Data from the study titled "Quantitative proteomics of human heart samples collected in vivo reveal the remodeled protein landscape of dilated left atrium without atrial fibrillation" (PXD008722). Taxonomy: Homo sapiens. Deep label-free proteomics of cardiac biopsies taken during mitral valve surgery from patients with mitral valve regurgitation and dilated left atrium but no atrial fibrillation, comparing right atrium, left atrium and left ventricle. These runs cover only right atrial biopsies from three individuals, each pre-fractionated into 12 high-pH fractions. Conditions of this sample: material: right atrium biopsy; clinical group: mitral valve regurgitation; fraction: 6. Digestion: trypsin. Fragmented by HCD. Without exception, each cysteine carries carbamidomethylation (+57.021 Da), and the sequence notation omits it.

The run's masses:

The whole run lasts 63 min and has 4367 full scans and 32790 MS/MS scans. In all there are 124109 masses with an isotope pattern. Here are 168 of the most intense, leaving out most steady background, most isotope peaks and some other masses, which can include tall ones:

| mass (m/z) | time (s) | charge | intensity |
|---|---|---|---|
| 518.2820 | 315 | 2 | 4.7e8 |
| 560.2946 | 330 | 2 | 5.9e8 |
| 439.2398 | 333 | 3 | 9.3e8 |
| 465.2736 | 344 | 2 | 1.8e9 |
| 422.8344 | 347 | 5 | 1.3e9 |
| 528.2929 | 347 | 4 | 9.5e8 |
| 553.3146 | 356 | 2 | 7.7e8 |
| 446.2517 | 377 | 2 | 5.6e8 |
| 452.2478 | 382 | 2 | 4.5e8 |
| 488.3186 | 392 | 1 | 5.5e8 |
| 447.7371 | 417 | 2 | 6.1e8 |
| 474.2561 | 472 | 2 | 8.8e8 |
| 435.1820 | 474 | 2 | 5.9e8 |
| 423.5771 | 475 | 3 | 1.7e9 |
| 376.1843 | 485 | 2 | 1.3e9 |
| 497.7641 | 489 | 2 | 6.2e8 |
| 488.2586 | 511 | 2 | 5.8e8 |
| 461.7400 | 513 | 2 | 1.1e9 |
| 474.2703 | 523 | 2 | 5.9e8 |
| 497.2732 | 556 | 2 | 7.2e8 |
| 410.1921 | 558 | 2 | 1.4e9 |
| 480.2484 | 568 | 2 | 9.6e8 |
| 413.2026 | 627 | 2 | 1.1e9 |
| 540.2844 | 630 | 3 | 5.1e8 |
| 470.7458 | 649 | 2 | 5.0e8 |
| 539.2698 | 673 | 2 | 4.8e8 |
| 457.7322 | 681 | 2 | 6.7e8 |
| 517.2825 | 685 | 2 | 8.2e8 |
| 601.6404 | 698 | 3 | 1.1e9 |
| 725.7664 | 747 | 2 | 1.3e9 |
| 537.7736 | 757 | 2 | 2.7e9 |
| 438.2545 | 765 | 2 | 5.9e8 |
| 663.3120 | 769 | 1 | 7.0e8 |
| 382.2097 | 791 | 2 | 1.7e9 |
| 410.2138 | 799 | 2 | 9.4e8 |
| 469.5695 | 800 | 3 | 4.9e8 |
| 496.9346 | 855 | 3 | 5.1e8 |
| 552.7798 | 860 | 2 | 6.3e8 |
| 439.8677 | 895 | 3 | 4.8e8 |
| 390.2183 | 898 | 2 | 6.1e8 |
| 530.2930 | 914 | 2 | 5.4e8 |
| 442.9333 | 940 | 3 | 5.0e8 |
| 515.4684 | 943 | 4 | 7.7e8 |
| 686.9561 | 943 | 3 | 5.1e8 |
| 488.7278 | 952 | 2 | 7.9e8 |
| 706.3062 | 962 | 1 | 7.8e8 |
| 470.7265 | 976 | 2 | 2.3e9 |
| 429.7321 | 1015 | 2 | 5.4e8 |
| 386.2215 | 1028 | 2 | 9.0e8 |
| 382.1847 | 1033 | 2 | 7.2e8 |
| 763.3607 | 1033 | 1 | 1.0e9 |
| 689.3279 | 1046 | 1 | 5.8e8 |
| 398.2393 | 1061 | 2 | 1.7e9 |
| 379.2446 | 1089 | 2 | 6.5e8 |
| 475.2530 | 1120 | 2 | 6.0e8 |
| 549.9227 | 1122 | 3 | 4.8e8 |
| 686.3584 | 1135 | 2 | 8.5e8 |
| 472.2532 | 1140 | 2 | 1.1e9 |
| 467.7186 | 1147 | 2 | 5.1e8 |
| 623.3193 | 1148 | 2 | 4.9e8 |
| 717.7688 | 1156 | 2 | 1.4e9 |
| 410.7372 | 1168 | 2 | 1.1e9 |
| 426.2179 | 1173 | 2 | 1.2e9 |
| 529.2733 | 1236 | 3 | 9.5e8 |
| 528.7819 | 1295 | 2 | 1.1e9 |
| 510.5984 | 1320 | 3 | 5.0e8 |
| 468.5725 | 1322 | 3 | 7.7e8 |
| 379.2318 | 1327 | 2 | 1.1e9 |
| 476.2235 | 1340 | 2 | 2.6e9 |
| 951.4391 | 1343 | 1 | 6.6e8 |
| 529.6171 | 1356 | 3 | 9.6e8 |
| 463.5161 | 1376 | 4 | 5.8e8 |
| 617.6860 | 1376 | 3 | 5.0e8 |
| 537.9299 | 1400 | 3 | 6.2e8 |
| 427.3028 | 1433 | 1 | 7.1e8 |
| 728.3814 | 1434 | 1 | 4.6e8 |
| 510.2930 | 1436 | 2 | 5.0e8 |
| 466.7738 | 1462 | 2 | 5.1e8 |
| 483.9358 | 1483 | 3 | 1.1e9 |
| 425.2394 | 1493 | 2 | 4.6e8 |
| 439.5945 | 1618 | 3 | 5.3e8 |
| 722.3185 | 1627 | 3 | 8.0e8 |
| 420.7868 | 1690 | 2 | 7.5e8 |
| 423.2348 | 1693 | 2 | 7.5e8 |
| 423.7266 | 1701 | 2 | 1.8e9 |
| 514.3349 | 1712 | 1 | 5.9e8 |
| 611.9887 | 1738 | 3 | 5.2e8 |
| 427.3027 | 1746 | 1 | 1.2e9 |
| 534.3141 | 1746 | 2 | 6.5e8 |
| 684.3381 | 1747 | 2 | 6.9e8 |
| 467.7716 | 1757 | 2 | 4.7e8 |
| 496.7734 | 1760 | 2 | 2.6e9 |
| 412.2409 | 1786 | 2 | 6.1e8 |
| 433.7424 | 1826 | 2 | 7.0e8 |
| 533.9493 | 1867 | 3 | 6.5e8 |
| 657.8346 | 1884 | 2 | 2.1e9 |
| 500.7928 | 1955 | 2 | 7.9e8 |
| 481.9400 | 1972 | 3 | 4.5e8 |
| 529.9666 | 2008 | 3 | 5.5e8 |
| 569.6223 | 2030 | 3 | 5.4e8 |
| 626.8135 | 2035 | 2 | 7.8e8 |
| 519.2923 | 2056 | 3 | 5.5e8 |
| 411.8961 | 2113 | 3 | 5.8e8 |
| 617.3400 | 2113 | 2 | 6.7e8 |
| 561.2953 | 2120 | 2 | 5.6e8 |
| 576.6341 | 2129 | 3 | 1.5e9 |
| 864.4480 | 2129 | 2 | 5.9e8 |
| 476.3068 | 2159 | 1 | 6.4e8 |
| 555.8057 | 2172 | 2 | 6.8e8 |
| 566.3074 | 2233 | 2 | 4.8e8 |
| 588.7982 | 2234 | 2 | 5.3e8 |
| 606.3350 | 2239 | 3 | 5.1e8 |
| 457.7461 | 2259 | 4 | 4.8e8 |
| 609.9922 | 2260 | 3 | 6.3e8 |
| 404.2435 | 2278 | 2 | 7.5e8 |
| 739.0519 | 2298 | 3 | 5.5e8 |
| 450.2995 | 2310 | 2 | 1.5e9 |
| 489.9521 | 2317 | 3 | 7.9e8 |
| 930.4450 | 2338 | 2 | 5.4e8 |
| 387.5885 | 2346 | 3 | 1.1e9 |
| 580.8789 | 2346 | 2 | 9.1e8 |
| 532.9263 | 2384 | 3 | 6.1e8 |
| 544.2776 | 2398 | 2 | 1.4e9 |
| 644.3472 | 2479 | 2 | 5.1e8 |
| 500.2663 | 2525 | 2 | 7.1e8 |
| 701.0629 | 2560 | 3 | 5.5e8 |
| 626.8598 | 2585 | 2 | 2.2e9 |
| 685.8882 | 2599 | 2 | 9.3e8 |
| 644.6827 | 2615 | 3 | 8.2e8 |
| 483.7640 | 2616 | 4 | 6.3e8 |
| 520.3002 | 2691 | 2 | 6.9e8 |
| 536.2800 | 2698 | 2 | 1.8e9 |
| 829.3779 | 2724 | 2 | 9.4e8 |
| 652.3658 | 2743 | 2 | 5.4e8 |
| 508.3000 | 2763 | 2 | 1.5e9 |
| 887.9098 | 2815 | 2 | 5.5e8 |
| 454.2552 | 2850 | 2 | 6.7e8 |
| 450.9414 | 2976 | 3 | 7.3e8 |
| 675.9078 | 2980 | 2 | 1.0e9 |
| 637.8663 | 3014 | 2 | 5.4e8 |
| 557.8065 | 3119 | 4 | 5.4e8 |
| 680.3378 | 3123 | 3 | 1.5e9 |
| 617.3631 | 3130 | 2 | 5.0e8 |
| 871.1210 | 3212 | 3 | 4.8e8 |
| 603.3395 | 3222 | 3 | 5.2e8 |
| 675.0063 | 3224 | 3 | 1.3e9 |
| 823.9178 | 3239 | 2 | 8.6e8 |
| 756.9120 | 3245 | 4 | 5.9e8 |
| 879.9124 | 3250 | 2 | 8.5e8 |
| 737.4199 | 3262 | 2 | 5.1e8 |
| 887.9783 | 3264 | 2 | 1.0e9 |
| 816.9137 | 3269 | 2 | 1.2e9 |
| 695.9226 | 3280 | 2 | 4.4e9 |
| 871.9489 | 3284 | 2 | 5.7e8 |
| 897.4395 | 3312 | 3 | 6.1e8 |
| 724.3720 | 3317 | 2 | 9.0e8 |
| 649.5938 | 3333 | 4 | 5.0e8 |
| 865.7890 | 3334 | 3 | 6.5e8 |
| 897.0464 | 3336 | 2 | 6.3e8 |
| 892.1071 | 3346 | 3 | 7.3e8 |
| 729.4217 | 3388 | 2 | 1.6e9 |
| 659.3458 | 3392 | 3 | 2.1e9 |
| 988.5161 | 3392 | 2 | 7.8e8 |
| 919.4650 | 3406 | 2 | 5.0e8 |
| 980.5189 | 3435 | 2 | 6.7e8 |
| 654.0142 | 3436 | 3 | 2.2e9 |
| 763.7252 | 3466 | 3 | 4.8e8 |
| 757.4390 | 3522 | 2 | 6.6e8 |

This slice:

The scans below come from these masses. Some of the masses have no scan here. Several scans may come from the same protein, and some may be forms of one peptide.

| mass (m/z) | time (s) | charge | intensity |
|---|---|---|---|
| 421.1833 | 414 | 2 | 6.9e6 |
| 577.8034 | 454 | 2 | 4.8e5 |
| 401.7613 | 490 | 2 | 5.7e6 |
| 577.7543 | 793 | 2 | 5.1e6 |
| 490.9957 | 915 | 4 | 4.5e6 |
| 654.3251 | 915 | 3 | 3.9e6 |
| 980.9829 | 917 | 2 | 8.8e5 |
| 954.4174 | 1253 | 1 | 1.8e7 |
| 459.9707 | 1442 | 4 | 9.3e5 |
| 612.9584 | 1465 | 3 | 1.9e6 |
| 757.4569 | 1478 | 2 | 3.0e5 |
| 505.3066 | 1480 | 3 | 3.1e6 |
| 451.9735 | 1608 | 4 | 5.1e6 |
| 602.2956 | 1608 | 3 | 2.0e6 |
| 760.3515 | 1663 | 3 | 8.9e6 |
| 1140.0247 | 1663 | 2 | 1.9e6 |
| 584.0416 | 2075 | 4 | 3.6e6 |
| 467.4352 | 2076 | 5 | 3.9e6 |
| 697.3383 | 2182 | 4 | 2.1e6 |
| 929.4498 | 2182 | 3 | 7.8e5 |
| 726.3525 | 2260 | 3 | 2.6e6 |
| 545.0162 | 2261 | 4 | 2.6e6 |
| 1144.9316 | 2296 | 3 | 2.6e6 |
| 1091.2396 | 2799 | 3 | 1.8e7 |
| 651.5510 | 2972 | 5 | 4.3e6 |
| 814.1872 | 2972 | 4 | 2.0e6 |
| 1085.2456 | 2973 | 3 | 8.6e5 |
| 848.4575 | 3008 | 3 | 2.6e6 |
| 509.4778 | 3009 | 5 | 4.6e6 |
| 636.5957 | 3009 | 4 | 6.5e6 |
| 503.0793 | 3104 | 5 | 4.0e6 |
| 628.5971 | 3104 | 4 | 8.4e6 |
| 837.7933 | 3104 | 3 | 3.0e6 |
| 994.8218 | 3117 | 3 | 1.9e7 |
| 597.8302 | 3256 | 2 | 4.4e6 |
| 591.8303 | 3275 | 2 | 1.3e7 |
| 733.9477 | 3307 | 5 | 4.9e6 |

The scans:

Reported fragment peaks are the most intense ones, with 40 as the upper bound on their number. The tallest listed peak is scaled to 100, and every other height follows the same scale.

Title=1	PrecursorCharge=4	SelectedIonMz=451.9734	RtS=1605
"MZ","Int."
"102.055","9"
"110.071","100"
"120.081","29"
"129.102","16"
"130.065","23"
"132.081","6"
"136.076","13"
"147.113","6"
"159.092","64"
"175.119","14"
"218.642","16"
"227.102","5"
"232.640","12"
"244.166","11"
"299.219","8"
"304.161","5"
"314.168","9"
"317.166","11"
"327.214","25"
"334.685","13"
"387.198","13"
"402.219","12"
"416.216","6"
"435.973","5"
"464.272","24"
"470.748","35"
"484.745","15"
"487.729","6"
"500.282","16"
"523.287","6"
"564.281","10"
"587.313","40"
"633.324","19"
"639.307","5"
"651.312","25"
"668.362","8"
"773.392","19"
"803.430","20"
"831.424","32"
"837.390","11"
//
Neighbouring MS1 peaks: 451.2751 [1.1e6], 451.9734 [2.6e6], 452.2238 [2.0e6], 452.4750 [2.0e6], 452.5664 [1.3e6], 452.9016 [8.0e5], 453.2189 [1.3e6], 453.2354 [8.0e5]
Hits:
#1 RVAHFGYHWSLM(+15.99)ER	99%
Peak labels:
imm H	110.071
imm W	159.092
y5-CH4SO	587.313
b7	831.424
b2-NH3 2+	120.081
b3	327.214
y5	651.312
b4	464.272
a7	803.430
y6-CH4SO	773.392
y4-CH4SO	500.282
b8 2+	484.745
y1	175.119
y3-CH4SO	387.198
b6 2+	334.685
imm Y	136.076
b4 2+	232.640
y6	837.390
y4	564.281
imm E	102.055
a3	299.219
b6	668.362
b7 2+	416.216
y7 2+	487.729
precursor-CH4SO 4+	435.973
y2	304.161

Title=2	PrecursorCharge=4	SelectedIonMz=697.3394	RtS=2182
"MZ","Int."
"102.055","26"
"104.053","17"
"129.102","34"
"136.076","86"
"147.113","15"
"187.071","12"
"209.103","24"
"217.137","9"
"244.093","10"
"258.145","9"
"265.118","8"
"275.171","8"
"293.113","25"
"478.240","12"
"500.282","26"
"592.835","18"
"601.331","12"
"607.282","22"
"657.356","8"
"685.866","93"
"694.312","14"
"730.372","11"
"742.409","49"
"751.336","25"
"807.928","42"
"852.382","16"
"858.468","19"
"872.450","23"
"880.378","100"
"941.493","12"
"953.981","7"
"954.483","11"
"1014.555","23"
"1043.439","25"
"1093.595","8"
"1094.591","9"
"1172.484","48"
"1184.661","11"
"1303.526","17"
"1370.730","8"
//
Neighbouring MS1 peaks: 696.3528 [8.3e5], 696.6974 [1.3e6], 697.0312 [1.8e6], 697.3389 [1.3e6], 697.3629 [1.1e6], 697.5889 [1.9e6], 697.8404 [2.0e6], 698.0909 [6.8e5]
Hits:
#1 RTGYESGEYEMLGEGLGVKETPQQK	99%
Peak labels:
b8	880.378
y13 2+	685.866
imm Y	136.076
y14 2+	742.409
b10	1172.484
y15 2+	807.928
y1-H2O	129.102
imm E	102.055
y4	500.282
int YE	293.113
b7	751.336
b9	1043.439
y9	1014.555
y16 2+	872.450
b5	607.282
y7	858.468
y11 2+	592.835
b11	1303.526
imm M	104.053
a8	852.382
y1	147.113
b6	694.312
int GE	187.071
y5	601.331
b4	478.240
y17 2+ 13C	954.483
y6	730.372
y11	1184.661
int GEG	244.093
y2-NH3	258.145
int YE-CO	265.118
y2	275.171
y12 2+	657.356
y13	1370.730
y17 2+	953.981

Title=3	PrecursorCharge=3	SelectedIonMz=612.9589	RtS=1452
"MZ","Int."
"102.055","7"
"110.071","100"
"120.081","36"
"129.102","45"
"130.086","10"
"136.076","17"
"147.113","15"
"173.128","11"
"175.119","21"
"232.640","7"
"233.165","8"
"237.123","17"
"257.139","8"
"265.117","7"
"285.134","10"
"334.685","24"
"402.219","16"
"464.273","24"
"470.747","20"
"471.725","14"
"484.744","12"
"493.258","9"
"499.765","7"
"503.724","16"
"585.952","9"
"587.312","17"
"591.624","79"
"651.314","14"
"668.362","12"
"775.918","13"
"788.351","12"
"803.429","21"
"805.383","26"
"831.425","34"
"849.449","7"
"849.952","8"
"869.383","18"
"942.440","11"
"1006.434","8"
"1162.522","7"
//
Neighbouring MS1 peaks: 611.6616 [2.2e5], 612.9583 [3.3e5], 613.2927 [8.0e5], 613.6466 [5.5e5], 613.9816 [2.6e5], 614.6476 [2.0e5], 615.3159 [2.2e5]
Hits:
#1 RVAHFGYHW(+31.99)SLM(+15.99)ER	40%
#2 another sequence or form	60%
Peak labels:
imm H	110.071
precursor-CH4SO 3+	591.624
b2-NH3 2+	120.081
b7	831.425
y6-CH4SO	805.383
b4	464.273
b6 2+	334.685
y1	175.119
a7	803.429
y6	869.383
imm Y	136.076
y5-CH4SO	587.312
y7 2+	503.724
y7-CH4SO 2+	471.725
y5	651.314
b6	668.362
b8 2+	484.744
y7-CH4SO	942.440
int HF	285.134
int HF-CO	257.139
y7	1006.434
y9-CH4SO	1162.522
imm E	102.055
b4 2+	232.640

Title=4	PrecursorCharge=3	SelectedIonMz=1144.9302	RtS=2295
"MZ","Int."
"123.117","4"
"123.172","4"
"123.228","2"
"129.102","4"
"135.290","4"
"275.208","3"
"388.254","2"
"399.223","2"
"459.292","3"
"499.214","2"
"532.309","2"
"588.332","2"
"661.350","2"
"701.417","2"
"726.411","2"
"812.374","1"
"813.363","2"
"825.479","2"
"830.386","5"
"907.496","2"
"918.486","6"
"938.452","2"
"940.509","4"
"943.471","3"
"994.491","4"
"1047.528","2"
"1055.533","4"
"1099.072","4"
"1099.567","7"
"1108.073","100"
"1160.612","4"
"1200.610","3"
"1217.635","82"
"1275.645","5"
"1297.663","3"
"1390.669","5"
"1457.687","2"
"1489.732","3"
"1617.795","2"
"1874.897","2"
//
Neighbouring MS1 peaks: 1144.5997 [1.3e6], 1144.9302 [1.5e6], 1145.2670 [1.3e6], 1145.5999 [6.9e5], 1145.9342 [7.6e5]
Hits: no peptide assigned

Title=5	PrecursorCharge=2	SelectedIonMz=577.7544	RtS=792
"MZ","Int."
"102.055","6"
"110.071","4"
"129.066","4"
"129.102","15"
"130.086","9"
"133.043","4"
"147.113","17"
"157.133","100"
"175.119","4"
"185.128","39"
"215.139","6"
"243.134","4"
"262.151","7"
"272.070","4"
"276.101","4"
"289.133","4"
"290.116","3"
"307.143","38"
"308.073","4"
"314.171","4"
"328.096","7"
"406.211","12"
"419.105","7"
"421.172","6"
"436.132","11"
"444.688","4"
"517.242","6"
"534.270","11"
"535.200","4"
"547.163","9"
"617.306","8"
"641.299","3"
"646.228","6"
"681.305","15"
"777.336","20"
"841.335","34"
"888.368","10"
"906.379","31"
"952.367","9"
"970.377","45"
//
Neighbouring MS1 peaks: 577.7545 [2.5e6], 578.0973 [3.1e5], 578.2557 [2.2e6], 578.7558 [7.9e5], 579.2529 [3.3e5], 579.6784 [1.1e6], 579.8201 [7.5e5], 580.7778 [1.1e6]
Hits:
#1 ALECM(+15.99)QVCK	99%
Peak labels:
a2	157.133
y7	970.377
b2	185.128
y2	307.143
y6	841.335
y7-CH4SO	906.379
y6-CH4SO	777.336
y1	147.113
y1-H2O	129.102
y5	681.305
y3	406.211
y4	534.270
int CM(+15.99)Q	436.132
y1-NH3	130.086
y7-H2O	952.367
y5-CH4SO	617.306
y6 2+	421.172
y4-NH3	517.242
int LE-CO	215.139
imm E	102.055
int CM(+15.99)QV	535.200
b3	314.171
imm C(cam)	133.043
int M(+15.99)Q	276.101
int LE	243.134
y2-H2O	289.133
int CM(+15.99)	308.073
y2-NH3	290.116

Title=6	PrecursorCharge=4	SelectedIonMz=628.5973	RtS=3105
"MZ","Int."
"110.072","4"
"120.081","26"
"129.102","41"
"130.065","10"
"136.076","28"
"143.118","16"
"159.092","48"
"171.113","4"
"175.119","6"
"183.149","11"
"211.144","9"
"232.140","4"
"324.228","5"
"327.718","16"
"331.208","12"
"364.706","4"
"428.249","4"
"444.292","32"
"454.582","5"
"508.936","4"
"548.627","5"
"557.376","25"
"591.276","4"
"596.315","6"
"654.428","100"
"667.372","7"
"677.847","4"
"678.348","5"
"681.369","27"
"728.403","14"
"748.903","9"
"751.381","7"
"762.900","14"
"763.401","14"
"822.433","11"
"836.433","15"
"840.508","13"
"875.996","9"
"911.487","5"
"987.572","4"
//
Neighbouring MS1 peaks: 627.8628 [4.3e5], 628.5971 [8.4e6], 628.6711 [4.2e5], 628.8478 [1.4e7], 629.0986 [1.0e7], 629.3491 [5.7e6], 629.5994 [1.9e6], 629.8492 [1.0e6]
Hits:
#1 AVKEEGFPIRPHYFWPLLVGR	99%
Peak labels:
y6	654.428
imm W	159.092
y4	444.292
imm Y	136.076
b12 2+	681.369
imm F	120.081
y5	557.376
a2	143.118
y6 2+	327.718
b14 2+	836.433
b13 2+ 13C	763.401
b13 2+	762.900
y7	840.508
y3	331.208
int PI-CO	183.149
y14 2+	875.996
int PI	211.144
y1	175.119
int PLL	324.228
b12 3+	454.582
b2	171.113
y8	987.572
imm H	110.072
y2	232.140
b13 3+	508.936
b4	428.249

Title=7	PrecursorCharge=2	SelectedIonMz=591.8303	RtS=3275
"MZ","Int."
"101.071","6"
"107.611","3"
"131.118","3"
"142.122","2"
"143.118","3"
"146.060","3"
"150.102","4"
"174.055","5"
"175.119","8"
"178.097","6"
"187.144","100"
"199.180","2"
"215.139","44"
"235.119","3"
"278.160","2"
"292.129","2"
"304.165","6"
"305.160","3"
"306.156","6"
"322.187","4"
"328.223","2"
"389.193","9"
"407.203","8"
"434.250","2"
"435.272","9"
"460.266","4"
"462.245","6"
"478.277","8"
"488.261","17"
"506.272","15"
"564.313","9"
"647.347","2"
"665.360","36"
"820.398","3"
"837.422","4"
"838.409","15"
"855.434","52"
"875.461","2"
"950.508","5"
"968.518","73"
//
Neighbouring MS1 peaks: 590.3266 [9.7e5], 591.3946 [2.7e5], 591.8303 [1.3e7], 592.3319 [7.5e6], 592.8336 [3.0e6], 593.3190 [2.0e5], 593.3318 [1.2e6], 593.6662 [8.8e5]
Hits:
#1 TLLW(+3.99)TELFR	90%
Peak labels:
a2	187.144
y7	968.518
y6	855.434
b2	215.139
y5	665.360
y6-NH3	838.409
y3	435.272
y4	564.313
y1	175.119
int LW(+3.99)	304.165
y7-H2O	950.508
y6-H2O	837.422
y2	322.187
y2-NH3	305.160
y5-H2O	647.347
b3	328.223
int W(+3.99)T	292.129

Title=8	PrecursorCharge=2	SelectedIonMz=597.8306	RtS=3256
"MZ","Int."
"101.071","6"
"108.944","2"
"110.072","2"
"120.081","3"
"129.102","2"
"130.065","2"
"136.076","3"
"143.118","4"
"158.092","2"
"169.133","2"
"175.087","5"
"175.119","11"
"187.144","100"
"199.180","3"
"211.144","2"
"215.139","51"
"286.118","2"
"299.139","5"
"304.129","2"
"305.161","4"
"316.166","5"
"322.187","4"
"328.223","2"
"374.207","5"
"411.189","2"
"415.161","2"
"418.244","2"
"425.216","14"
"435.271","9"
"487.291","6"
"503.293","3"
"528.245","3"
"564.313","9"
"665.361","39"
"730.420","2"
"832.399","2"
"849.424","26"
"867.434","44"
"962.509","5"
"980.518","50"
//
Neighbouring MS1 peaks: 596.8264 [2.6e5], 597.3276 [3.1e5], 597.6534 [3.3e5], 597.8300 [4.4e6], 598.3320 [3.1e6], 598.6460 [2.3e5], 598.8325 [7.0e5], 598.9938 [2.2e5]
Against scan 7, this peptide measures about 12.00 Da heavier. Recurring here: scan 7's b2, b3, y1, y2, y3, y4 and y5. Moved by the same mass: that scan's y6 to 867.434, y7 to 980.518.
Hits:
#1 TLLW(+15.99)TELFR	90%
Peak labels:
a2	187.144
b2	215.139
y7	980.518
y6	867.434
y5	665.361
y6-H2O	849.424
y6-H2O 2+	425.216
y1	175.119
y3	435.271
y4	564.313
y7-H2O	962.509
int LW(+15.99)	316.166
y2-NH3	305.161
y2	322.187
imm F	120.081
b3	328.223
y3-NH3	418.244
y1-NH3	158.092
int W(+15.99)T-H2O	286.118
int W(+15.99)T	304.129

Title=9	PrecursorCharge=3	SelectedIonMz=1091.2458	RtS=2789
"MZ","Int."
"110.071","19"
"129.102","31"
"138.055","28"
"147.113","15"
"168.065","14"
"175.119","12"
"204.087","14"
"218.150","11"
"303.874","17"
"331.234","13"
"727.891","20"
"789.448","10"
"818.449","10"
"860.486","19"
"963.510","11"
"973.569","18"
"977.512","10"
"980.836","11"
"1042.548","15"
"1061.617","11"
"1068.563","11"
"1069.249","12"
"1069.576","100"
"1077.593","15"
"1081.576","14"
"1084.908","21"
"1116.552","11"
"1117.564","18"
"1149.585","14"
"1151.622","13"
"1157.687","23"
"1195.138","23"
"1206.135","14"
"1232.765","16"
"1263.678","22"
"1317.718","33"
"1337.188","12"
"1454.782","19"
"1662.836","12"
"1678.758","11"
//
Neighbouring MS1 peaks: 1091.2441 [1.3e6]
Hits:
#1 LKEVQM(+15.99)HSFPLQFTLHCALLANKTDLAK isolated at M+2	85%
#2 another sequence or form	15%
Peak labels:
precursor-CH4SO 3+ 13C	1069.576
y12	1317.718
y1-H2O	129.102
y11	1157.687
precursor-NH3 3+	1084.908
imm H	110.071
y13	1454.782
y8	860.486
b9 13C	1117.564
y9	973.569
y19 2+	1077.593
y1	147.113
y3	331.234
precursor-CH4SO 3+	1069.249
y17-H2O 2+	963.510
y2	218.150
b9	1116.552
b7-CH4SO	818.449
y7	789.448

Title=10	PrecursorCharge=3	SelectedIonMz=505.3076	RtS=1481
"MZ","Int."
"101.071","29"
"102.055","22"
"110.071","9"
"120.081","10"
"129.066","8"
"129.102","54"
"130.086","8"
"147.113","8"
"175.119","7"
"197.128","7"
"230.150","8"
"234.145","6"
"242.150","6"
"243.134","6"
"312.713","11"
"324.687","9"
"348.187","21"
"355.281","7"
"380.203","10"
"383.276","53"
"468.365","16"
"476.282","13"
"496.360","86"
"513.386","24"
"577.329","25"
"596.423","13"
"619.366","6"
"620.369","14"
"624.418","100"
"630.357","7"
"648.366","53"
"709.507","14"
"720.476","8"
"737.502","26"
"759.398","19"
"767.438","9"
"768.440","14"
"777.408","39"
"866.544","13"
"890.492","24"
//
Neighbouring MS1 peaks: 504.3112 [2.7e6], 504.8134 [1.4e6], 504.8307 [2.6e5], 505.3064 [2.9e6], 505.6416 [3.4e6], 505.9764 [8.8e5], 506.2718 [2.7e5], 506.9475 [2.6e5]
Hits:
#1 RLLLQLEATKNSK	99%
Peak labels:
b5	624.418
b4	496.360
y1-H2O	129.102
y6	648.366
b3	383.276
y7	777.408
imm Q	101.071
b6	737.502
y5	577.329
y8	890.492
imm E	102.055
y3	348.187
y7-H2O	759.398
a4	468.365
a6	709.507
b7	866.544
a5	596.423
y4	476.282
b5 2+	312.713
y7-H2O 2+	380.203
y6 2+	324.687
y1	147.113
b6-NH3	720.476
int TK	230.150
y1-NH3	130.086
y6-H2O	630.357
a3	355.281
int LE	243.134
y2	234.145
int LQ	242.150

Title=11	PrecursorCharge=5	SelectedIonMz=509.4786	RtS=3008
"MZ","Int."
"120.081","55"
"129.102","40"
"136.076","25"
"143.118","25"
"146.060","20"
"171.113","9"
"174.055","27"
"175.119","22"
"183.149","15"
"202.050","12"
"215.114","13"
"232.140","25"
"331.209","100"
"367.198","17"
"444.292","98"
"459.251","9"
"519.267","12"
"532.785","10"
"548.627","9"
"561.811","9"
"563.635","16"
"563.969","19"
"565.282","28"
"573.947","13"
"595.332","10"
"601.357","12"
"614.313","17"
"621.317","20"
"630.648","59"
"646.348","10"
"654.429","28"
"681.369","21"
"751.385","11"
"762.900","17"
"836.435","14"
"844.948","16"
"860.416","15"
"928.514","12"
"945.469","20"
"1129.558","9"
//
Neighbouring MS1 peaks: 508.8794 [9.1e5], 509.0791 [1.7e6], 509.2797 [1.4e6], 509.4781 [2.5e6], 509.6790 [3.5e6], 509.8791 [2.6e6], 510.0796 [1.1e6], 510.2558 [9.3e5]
Against scan 6, this peptide measures about 32.00 Da heavier. Shared peaks include scan 6's b12 2+, b13 2+, b14 2+, y1, y2, y3, y4 and y6.
Hits:
#1 AVKEEGFPIRPHYFW(+31.99)PLLVGR	90%
Peak labels:
y3	331.209
y4	444.292
b15 3+	630.648
imm F	120.081
y6	654.429
a2	143.118
imm Y	136.076
y2	232.140
y1	175.119
b12 2+	681.369
b15 2+	945.469
b13 2+	762.900
b6	614.313
b14 2+	836.435
y2-NH3	215.114
int PIRPH	601.357
b2	171.113

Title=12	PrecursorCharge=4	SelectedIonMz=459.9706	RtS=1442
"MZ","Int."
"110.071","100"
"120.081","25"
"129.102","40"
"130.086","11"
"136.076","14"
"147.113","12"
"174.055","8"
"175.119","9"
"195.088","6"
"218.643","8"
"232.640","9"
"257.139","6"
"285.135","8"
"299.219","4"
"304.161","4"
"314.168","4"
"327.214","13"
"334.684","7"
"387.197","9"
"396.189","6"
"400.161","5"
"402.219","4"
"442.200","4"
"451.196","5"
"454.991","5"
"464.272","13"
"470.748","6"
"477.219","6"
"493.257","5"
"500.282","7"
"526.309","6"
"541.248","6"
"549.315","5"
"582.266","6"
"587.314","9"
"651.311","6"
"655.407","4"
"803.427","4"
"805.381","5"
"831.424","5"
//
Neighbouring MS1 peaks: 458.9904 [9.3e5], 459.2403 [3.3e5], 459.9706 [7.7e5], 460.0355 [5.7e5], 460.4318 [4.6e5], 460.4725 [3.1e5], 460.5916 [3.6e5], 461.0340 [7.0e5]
Relative to scan 1, this peptide measures about 31.99 Da heavier. Recurring here: that scan's b3, b4, b4 2+, b6 2+, b7, y1, y2 and y5.
Hits:
#1 RVAHFGYHW(+31.99)SLM(+15.99)ER	85%
#2 another sequence or form	15%
Peak labels:
imm H	110.071
b2-NH3 2+	120.081
imm Y	136.076
b3	327.214
b4	464.272
y3-CH4SO	387.197
y5-CH4SO	587.314
y1	175.119
b4 2+	232.640
int HF	285.135
b6 2+	334.684
y4-CH4SO	500.282
int HF-CO	257.139
y5	651.311
b9 3+	396.189
b7	831.424
y3	451.196
y6-CH4SO	805.381
y2	304.161
a3	299.219
a7	803.427

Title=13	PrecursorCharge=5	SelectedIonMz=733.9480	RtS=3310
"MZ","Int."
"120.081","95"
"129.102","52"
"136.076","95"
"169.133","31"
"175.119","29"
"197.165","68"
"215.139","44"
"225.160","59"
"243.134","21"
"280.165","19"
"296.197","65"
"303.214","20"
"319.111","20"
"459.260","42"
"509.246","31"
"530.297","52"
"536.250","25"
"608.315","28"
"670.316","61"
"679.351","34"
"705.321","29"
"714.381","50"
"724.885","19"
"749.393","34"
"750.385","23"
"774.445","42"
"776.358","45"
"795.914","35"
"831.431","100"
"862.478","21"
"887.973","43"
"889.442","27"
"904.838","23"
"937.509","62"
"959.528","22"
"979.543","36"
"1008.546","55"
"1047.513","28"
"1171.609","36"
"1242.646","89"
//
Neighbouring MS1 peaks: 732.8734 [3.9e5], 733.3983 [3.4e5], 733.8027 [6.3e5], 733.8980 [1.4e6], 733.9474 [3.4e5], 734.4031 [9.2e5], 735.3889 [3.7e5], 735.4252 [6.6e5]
Hits: no reliable match

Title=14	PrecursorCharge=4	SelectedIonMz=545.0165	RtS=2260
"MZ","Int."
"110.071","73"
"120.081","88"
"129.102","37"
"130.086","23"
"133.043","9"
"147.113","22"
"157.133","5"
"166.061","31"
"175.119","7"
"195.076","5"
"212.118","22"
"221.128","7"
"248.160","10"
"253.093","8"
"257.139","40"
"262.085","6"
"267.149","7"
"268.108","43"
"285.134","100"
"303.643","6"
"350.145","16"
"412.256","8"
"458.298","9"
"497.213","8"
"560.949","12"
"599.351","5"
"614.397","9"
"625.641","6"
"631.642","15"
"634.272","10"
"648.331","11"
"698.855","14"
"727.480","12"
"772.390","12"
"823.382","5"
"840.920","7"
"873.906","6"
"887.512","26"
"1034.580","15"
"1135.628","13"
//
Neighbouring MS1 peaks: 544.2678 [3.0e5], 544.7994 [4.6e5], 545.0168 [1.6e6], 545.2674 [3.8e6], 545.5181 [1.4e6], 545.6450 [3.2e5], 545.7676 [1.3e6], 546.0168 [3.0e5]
Hits:
#1 FHPDHFTCTFCLRPLTK	99%
Peak labels:
b2	285.134
imm F	120.081
imm H	110.071
a2	257.139
y1-H2O	129.102
y7	887.512
y1-NH3	130.086
y1	147.113
int HPD	350.145
y15 3+	631.642
y8	1034.580
y11 2+	698.855
y9	1135.628
y13 3+	560.949
y6	727.480
y12 2+	772.390
y10 2+	648.331
b5	634.272
y2	248.160
imm C(cam)	133.043
y4	458.298
y5	614.397
int DH	253.093
b4	497.213
y13 2+	840.920
int TC	262.085

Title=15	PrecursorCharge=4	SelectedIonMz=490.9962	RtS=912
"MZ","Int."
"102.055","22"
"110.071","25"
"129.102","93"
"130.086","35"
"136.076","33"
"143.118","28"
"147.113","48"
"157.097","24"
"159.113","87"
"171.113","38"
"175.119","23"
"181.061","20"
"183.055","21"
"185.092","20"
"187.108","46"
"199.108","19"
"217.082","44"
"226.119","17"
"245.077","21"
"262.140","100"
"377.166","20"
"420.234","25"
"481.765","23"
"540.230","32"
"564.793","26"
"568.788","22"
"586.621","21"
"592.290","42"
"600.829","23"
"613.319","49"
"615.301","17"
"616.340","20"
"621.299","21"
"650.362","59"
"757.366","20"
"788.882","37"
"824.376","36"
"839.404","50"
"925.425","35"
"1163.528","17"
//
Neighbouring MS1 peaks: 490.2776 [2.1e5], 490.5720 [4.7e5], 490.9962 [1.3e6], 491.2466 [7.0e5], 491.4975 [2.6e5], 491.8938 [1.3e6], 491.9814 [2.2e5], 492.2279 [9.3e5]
Hits:
#1 VSPTGEKVTHTGQVYDDK	99%
Peak labels:
y2	262.140
y1-H2O	129.102
a2	159.113
y15 2+	839.404
y1	147.113
b2	187.108
y16 3+	592.290
int PT-CO	171.113
y14 2+	788.882
y7	824.376
y8	925.425
y1-NH3	130.086
imm Y	136.076
y4	540.230
imm H	110.071
int SP-CO	157.097
imm E	102.055
y17 3+	621.299
int SP	185.092
y3	377.166
int PT	199.108
y10	1163.528

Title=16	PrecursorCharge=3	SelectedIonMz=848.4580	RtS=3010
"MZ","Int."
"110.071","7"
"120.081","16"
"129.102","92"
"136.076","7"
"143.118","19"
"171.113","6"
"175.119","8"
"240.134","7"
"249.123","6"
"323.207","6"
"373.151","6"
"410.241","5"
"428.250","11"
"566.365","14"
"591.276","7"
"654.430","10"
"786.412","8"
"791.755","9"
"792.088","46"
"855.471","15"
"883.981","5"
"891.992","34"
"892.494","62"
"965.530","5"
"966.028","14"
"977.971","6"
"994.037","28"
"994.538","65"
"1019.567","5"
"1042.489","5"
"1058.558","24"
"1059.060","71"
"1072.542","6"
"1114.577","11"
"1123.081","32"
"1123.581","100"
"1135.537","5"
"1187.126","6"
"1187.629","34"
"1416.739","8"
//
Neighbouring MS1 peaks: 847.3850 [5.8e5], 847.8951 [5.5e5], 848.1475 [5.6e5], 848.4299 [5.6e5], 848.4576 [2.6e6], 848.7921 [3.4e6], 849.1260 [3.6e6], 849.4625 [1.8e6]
Same neutral mass as scan 11, in a different charge state and at about the same time. Recurring here: scan 11's b2, y1 and y6.
Hits:
#1 AVKEEGFPIRPHYFW(+31.99)PLLVGR	90%
Peak labels:
y16 2+ 13C	994.538
y14 2+ 13C	892.494
y14 2+	891.992
y18 2+	1123.081
y16 2+	994.037
y17 2+	1058.558
a2	143.118
imm F	120.081
y7-NH3	855.471
b4	428.250
y6	654.430
y19 3+	791.755
y11	1416.739
y1	175.119
imm Y	136.076
imm H	110.071
y19 2+	1187.126
b2	171.113
y15 2+	965.530
y8	1019.567
b4-H2O	410.241

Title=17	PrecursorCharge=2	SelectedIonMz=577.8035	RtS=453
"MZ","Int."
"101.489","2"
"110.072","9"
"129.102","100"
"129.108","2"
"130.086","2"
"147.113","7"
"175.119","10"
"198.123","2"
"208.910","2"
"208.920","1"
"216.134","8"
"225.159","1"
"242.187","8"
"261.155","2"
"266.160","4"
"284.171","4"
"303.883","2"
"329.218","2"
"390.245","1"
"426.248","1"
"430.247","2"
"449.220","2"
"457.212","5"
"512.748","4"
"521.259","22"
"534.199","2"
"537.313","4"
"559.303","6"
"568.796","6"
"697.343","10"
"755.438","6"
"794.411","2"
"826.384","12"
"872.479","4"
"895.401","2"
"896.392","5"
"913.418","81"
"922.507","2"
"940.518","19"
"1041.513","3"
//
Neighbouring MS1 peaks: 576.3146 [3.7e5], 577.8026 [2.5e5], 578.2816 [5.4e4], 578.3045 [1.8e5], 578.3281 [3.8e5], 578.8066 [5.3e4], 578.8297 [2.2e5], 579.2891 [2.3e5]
Hits:
#1 LKSECFSKR	99%
Peak labels:
y7	913.418
y8 2+	521.259
y6	826.384
y1	175.119
y5	697.343
b2	242.187
int KS	216.134
precursor-H2O 2+	568.796
y7-NH3	896.392
y7 2+	457.212
y4	537.313
y8-NH3 2+	512.748
y8	1041.513
y7-H2O	895.401
b3	329.218
int KS-H2O	198.123
b2-NH3	225.159
y3	390.245

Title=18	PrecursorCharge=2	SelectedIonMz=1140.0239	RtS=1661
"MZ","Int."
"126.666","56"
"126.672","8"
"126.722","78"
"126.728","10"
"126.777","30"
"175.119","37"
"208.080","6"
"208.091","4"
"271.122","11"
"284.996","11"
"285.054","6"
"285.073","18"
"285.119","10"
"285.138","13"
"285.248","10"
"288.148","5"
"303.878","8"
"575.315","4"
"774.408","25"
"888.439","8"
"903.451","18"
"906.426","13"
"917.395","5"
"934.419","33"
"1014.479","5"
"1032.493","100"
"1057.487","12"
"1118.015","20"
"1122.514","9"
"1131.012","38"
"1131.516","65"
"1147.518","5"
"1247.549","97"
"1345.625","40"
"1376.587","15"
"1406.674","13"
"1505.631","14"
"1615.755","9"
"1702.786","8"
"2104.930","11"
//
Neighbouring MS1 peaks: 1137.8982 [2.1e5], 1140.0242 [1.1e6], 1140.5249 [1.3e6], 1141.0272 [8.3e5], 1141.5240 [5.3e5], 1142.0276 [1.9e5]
Hits:
#1 MRSMASGGGVPTDEEQATGLER	90%
Peak labels:
y9	1032.493
b13	1247.549
precursor-NH3 2+	1131.516
y12	1345.625
precursor-H2O 2+	1131.012
y1	175.119
b10	934.419
y7	774.408
y8	903.451
b14	1376.587
b15	1505.631
a10	906.426
b2-NH3	271.122
b21	2104.930
y16	1615.755
y17	1702.786
y10	1147.518
y9-H2O	1014.479
b2	288.148
b10-NH3	917.395
y5	575.315

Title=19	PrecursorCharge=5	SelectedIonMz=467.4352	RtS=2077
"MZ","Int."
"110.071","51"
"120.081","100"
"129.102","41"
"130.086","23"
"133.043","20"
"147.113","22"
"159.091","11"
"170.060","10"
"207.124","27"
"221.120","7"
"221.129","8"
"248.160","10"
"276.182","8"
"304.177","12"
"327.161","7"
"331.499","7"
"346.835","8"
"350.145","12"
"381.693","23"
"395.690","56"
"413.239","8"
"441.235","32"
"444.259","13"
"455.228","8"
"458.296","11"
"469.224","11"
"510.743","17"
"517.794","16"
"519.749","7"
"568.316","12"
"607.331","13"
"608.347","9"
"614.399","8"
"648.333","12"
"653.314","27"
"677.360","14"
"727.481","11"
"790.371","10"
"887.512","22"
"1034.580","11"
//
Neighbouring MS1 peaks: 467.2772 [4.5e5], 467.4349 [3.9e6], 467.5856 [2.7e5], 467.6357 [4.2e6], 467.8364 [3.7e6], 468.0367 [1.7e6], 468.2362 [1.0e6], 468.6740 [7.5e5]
Compared with scan 14, the neutral mass is about 156.10 Da heavier. The peaks in common include that scan's y1, y2, y4, y5, y6, y7, y8 and y10 2+. Shifted by that mass: scan 14's b2 to 441.235 (b3 here), b4 to 653.314 (b5 here), b5 to 790.371 (b6 here).
Hits:
#1 RFHPDHFTCTFCLRPLTK	99%
Peak labels:
imm F	120.081
b6 2+	395.690
imm H	110.071
y1-H2O	129.102
b3	441.235
b5	653.314
y1-NH3	130.086
y1	147.113
y7	887.512
imm C(cam)	133.043
b8-H2O 2+	510.743
y8 2+	517.794
y7 2+	444.259
b2	304.177
y10 2+	648.333
int HPD	350.145
y9 2+	568.316
b7 2+	469.224
y6	727.481
y8	1034.580
y4	458.296
y2	248.160
b6	790.371
y5	614.399
a3	413.239
b8 3+	346.835
a2	276.182
b8 2+	519.749
b3 2+	221.120
b5 2+	327.161

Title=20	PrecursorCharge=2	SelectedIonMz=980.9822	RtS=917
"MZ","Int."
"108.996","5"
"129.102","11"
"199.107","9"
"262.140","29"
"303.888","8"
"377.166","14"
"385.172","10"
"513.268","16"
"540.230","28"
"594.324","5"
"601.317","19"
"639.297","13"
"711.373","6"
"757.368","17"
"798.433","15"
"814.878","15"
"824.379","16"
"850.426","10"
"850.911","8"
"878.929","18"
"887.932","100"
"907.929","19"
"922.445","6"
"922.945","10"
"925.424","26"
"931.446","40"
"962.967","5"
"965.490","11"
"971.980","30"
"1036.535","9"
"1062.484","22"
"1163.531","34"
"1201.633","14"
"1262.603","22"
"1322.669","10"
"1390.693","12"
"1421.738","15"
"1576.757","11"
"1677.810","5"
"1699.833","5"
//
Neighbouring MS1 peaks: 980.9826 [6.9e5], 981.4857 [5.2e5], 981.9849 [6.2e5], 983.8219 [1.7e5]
Same neutral mass as scan 15, in a different charge state and at about the same time. The peaks in common include scan 15's y2, y3, y4, y7, y8 and y10.
Hits:
#1 VSPTGEKVTHTGQVYDDK	99%
Peak labels:
y16 2+	887.932
y17 2+	931.446
y10	1163.531
precursor-H2O 2+	971.980
y2	262.140
y4	540.230
y8	925.424
y9	1062.484
y11	1262.603
b17 2+	907.929
y16-H2O 2+	878.929
y7	824.379
int PTGEK	513.268
b8	798.433
b14	1421.738
y3	377.166
y5	639.297
y12	1390.693
y1-H2O	129.102
y14	1576.757
b13	1322.669
int PTGE	385.172
y17-H2O 2+ 13C	922.945
int PT	199.107
b10	1036.535
b14 2+	711.373
y17-H2O 2+	922.445
b16	1699.833
y15	1677.810

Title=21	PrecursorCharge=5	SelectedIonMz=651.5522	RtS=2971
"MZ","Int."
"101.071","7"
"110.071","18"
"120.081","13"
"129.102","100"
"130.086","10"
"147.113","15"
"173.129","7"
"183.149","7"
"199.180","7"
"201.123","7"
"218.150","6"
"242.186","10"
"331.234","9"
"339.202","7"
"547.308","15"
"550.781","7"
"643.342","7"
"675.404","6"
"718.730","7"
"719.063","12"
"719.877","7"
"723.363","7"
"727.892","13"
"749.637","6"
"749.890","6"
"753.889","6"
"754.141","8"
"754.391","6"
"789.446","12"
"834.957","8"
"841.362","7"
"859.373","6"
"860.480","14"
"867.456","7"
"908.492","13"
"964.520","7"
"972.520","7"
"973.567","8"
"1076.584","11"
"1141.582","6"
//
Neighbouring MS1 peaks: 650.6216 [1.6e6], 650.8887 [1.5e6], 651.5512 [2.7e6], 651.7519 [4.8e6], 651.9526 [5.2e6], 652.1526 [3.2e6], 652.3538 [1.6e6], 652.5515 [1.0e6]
Hits:
#1 LKEVQMHSFPLQFTLHCALLANKTDLAK	99%
Peak labels:
y1-H2O	129.102
imm H	110.071
y1	147.113
y5	547.308
y8	860.480
imm F	120.081
y16 2+	908.492
y13 2+	727.892
y7	789.446
y19 3+ 13C	719.063
b2	242.186
y1-NH3	130.086
y3	331.234
y15 2+	834.957
y9	973.567
y2-NH3	201.123
y19 3+	718.730
y17 2+	972.520
int PLQ	339.202
b9 2+	550.781
imm Q	101.071
b18 3+	723.363
b12 2+	719.877
y6	675.404
y2	218.150

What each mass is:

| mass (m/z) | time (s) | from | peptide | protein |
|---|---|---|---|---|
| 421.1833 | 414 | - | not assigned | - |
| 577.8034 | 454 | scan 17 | LKSECFSKR | ATRN |
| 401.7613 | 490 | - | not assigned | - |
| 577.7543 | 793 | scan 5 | ALECM(+15.99)QVCK | SDSL |
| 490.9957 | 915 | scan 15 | VSPTGEKVTHTGQVYDDK | NDUFS6 |
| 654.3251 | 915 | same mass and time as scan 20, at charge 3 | VSPTGEKVTHTGQVYDDK | NDUFS6 |
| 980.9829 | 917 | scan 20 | VSPTGEKVTHTGQVYDDK | NDUFS6 |
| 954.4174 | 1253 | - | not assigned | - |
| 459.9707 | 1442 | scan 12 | RVAHFGYHW(+31.99)SLM(+15.99)ER | NDUFA1 |
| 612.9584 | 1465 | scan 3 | RVAHFGYHW(+31.99)SLM(+15.99)ER (only a guess) | NDUFA1, if the peptide is right |
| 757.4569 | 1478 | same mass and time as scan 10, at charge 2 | RLLLQLEATKNSK | DCTN2 |
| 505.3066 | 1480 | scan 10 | RLLLQLEATKNSK | DCTN2 |
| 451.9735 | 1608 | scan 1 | RVAHFGYHWSLM(+15.99)ER | NDUFA1 |
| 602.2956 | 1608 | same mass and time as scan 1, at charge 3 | RVAHFGYHWSLM(+15.99)ER | NDUFA1 |
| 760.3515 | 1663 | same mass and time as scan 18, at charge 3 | MRSMASGGGVPTDEEQATGLER | COX5B |
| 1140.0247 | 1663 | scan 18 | MRSMASGGGVPTDEEQATGLER | COX5B |
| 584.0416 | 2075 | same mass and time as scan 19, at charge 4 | RFHPDHFTCTFCLRPLTK | TGFB1I1 |
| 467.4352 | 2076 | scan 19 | RFHPDHFTCTFCLRPLTK | TGFB1I1 |
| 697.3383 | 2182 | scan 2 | RTGYESGEYEMLGEGLGVKETPQQK | DCTN2 |
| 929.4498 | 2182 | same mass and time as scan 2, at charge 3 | RTGYESGEYEMLGEGLGVKETPQQK | DCTN2 |
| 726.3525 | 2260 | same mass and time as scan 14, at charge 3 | FHPDHFTCTFCLRPLTK | TGFB1I1 |
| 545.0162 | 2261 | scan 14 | FHPDHFTCTFCLRPLTK | TGFB1I1 |
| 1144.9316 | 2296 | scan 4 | not assigned | - |
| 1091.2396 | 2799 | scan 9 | LKEVQM(+15.99)HSFPLQFTLHCALLANKTDLAK isolated at M+2 | LRPPRC |
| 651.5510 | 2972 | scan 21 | LKEVQMHSFPLQFTLHCALLANKTDLAK | LRPPRC |
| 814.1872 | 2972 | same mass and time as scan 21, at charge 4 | LKEVQMHSFPLQFTLHCALLANKTDLAK | LRPPRC |
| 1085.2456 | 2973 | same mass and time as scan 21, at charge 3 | LKEVQMHSFPLQFTLHCALLANKTDLAK | LRPPRC |
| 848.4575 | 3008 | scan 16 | AVKEEGFPIRPHYFW(+31.99)PLLVGR | LRPPRC |
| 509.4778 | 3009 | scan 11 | AVKEEGFPIRPHYFW(+31.99)PLLVGR | LRPPRC |
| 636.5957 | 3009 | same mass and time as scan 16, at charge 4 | AVKEEGFPIRPHYFW(+31.99)PLLVGR | LRPPRC |
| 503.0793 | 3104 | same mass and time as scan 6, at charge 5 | AVKEEGFPIRPHYFWPLLVGR | LRPPRC |
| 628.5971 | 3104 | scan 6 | AVKEEGFPIRPHYFWPLLVGR | LRPPRC |
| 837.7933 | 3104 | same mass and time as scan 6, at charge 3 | AVKEEGFPIRPHYFWPLLVGR | LRPPRC |
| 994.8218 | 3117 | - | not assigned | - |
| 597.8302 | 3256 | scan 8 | TLLW(+15.99)TELFR | NDUFS8 |
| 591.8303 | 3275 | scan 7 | TLLW(+3.99)TELFR | NDUFS8 |
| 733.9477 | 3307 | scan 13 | not assigned | - |

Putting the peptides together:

- Scans 2 and 10: 2 peptides of Dynactin subunit 2 (DCTN2, Q13561). These scans cover residues 78-102 and 176-188 of its 401 residues.
- Scans 6, 9, 11, 16 and 21: 2 peptides of Leucine-rich PPR motif-containing protein, mitochondrial (LRPPRC, P42704). These scans cover residues 397-424 and 429-449 of its 1394 residues.
- Scans 14 and 19: 2 peptides of Transforming growth factor beta-1-induced transcript 1 protein (TGFB1I1, O43294). These scans cover residues 423-440 of its 461 residues.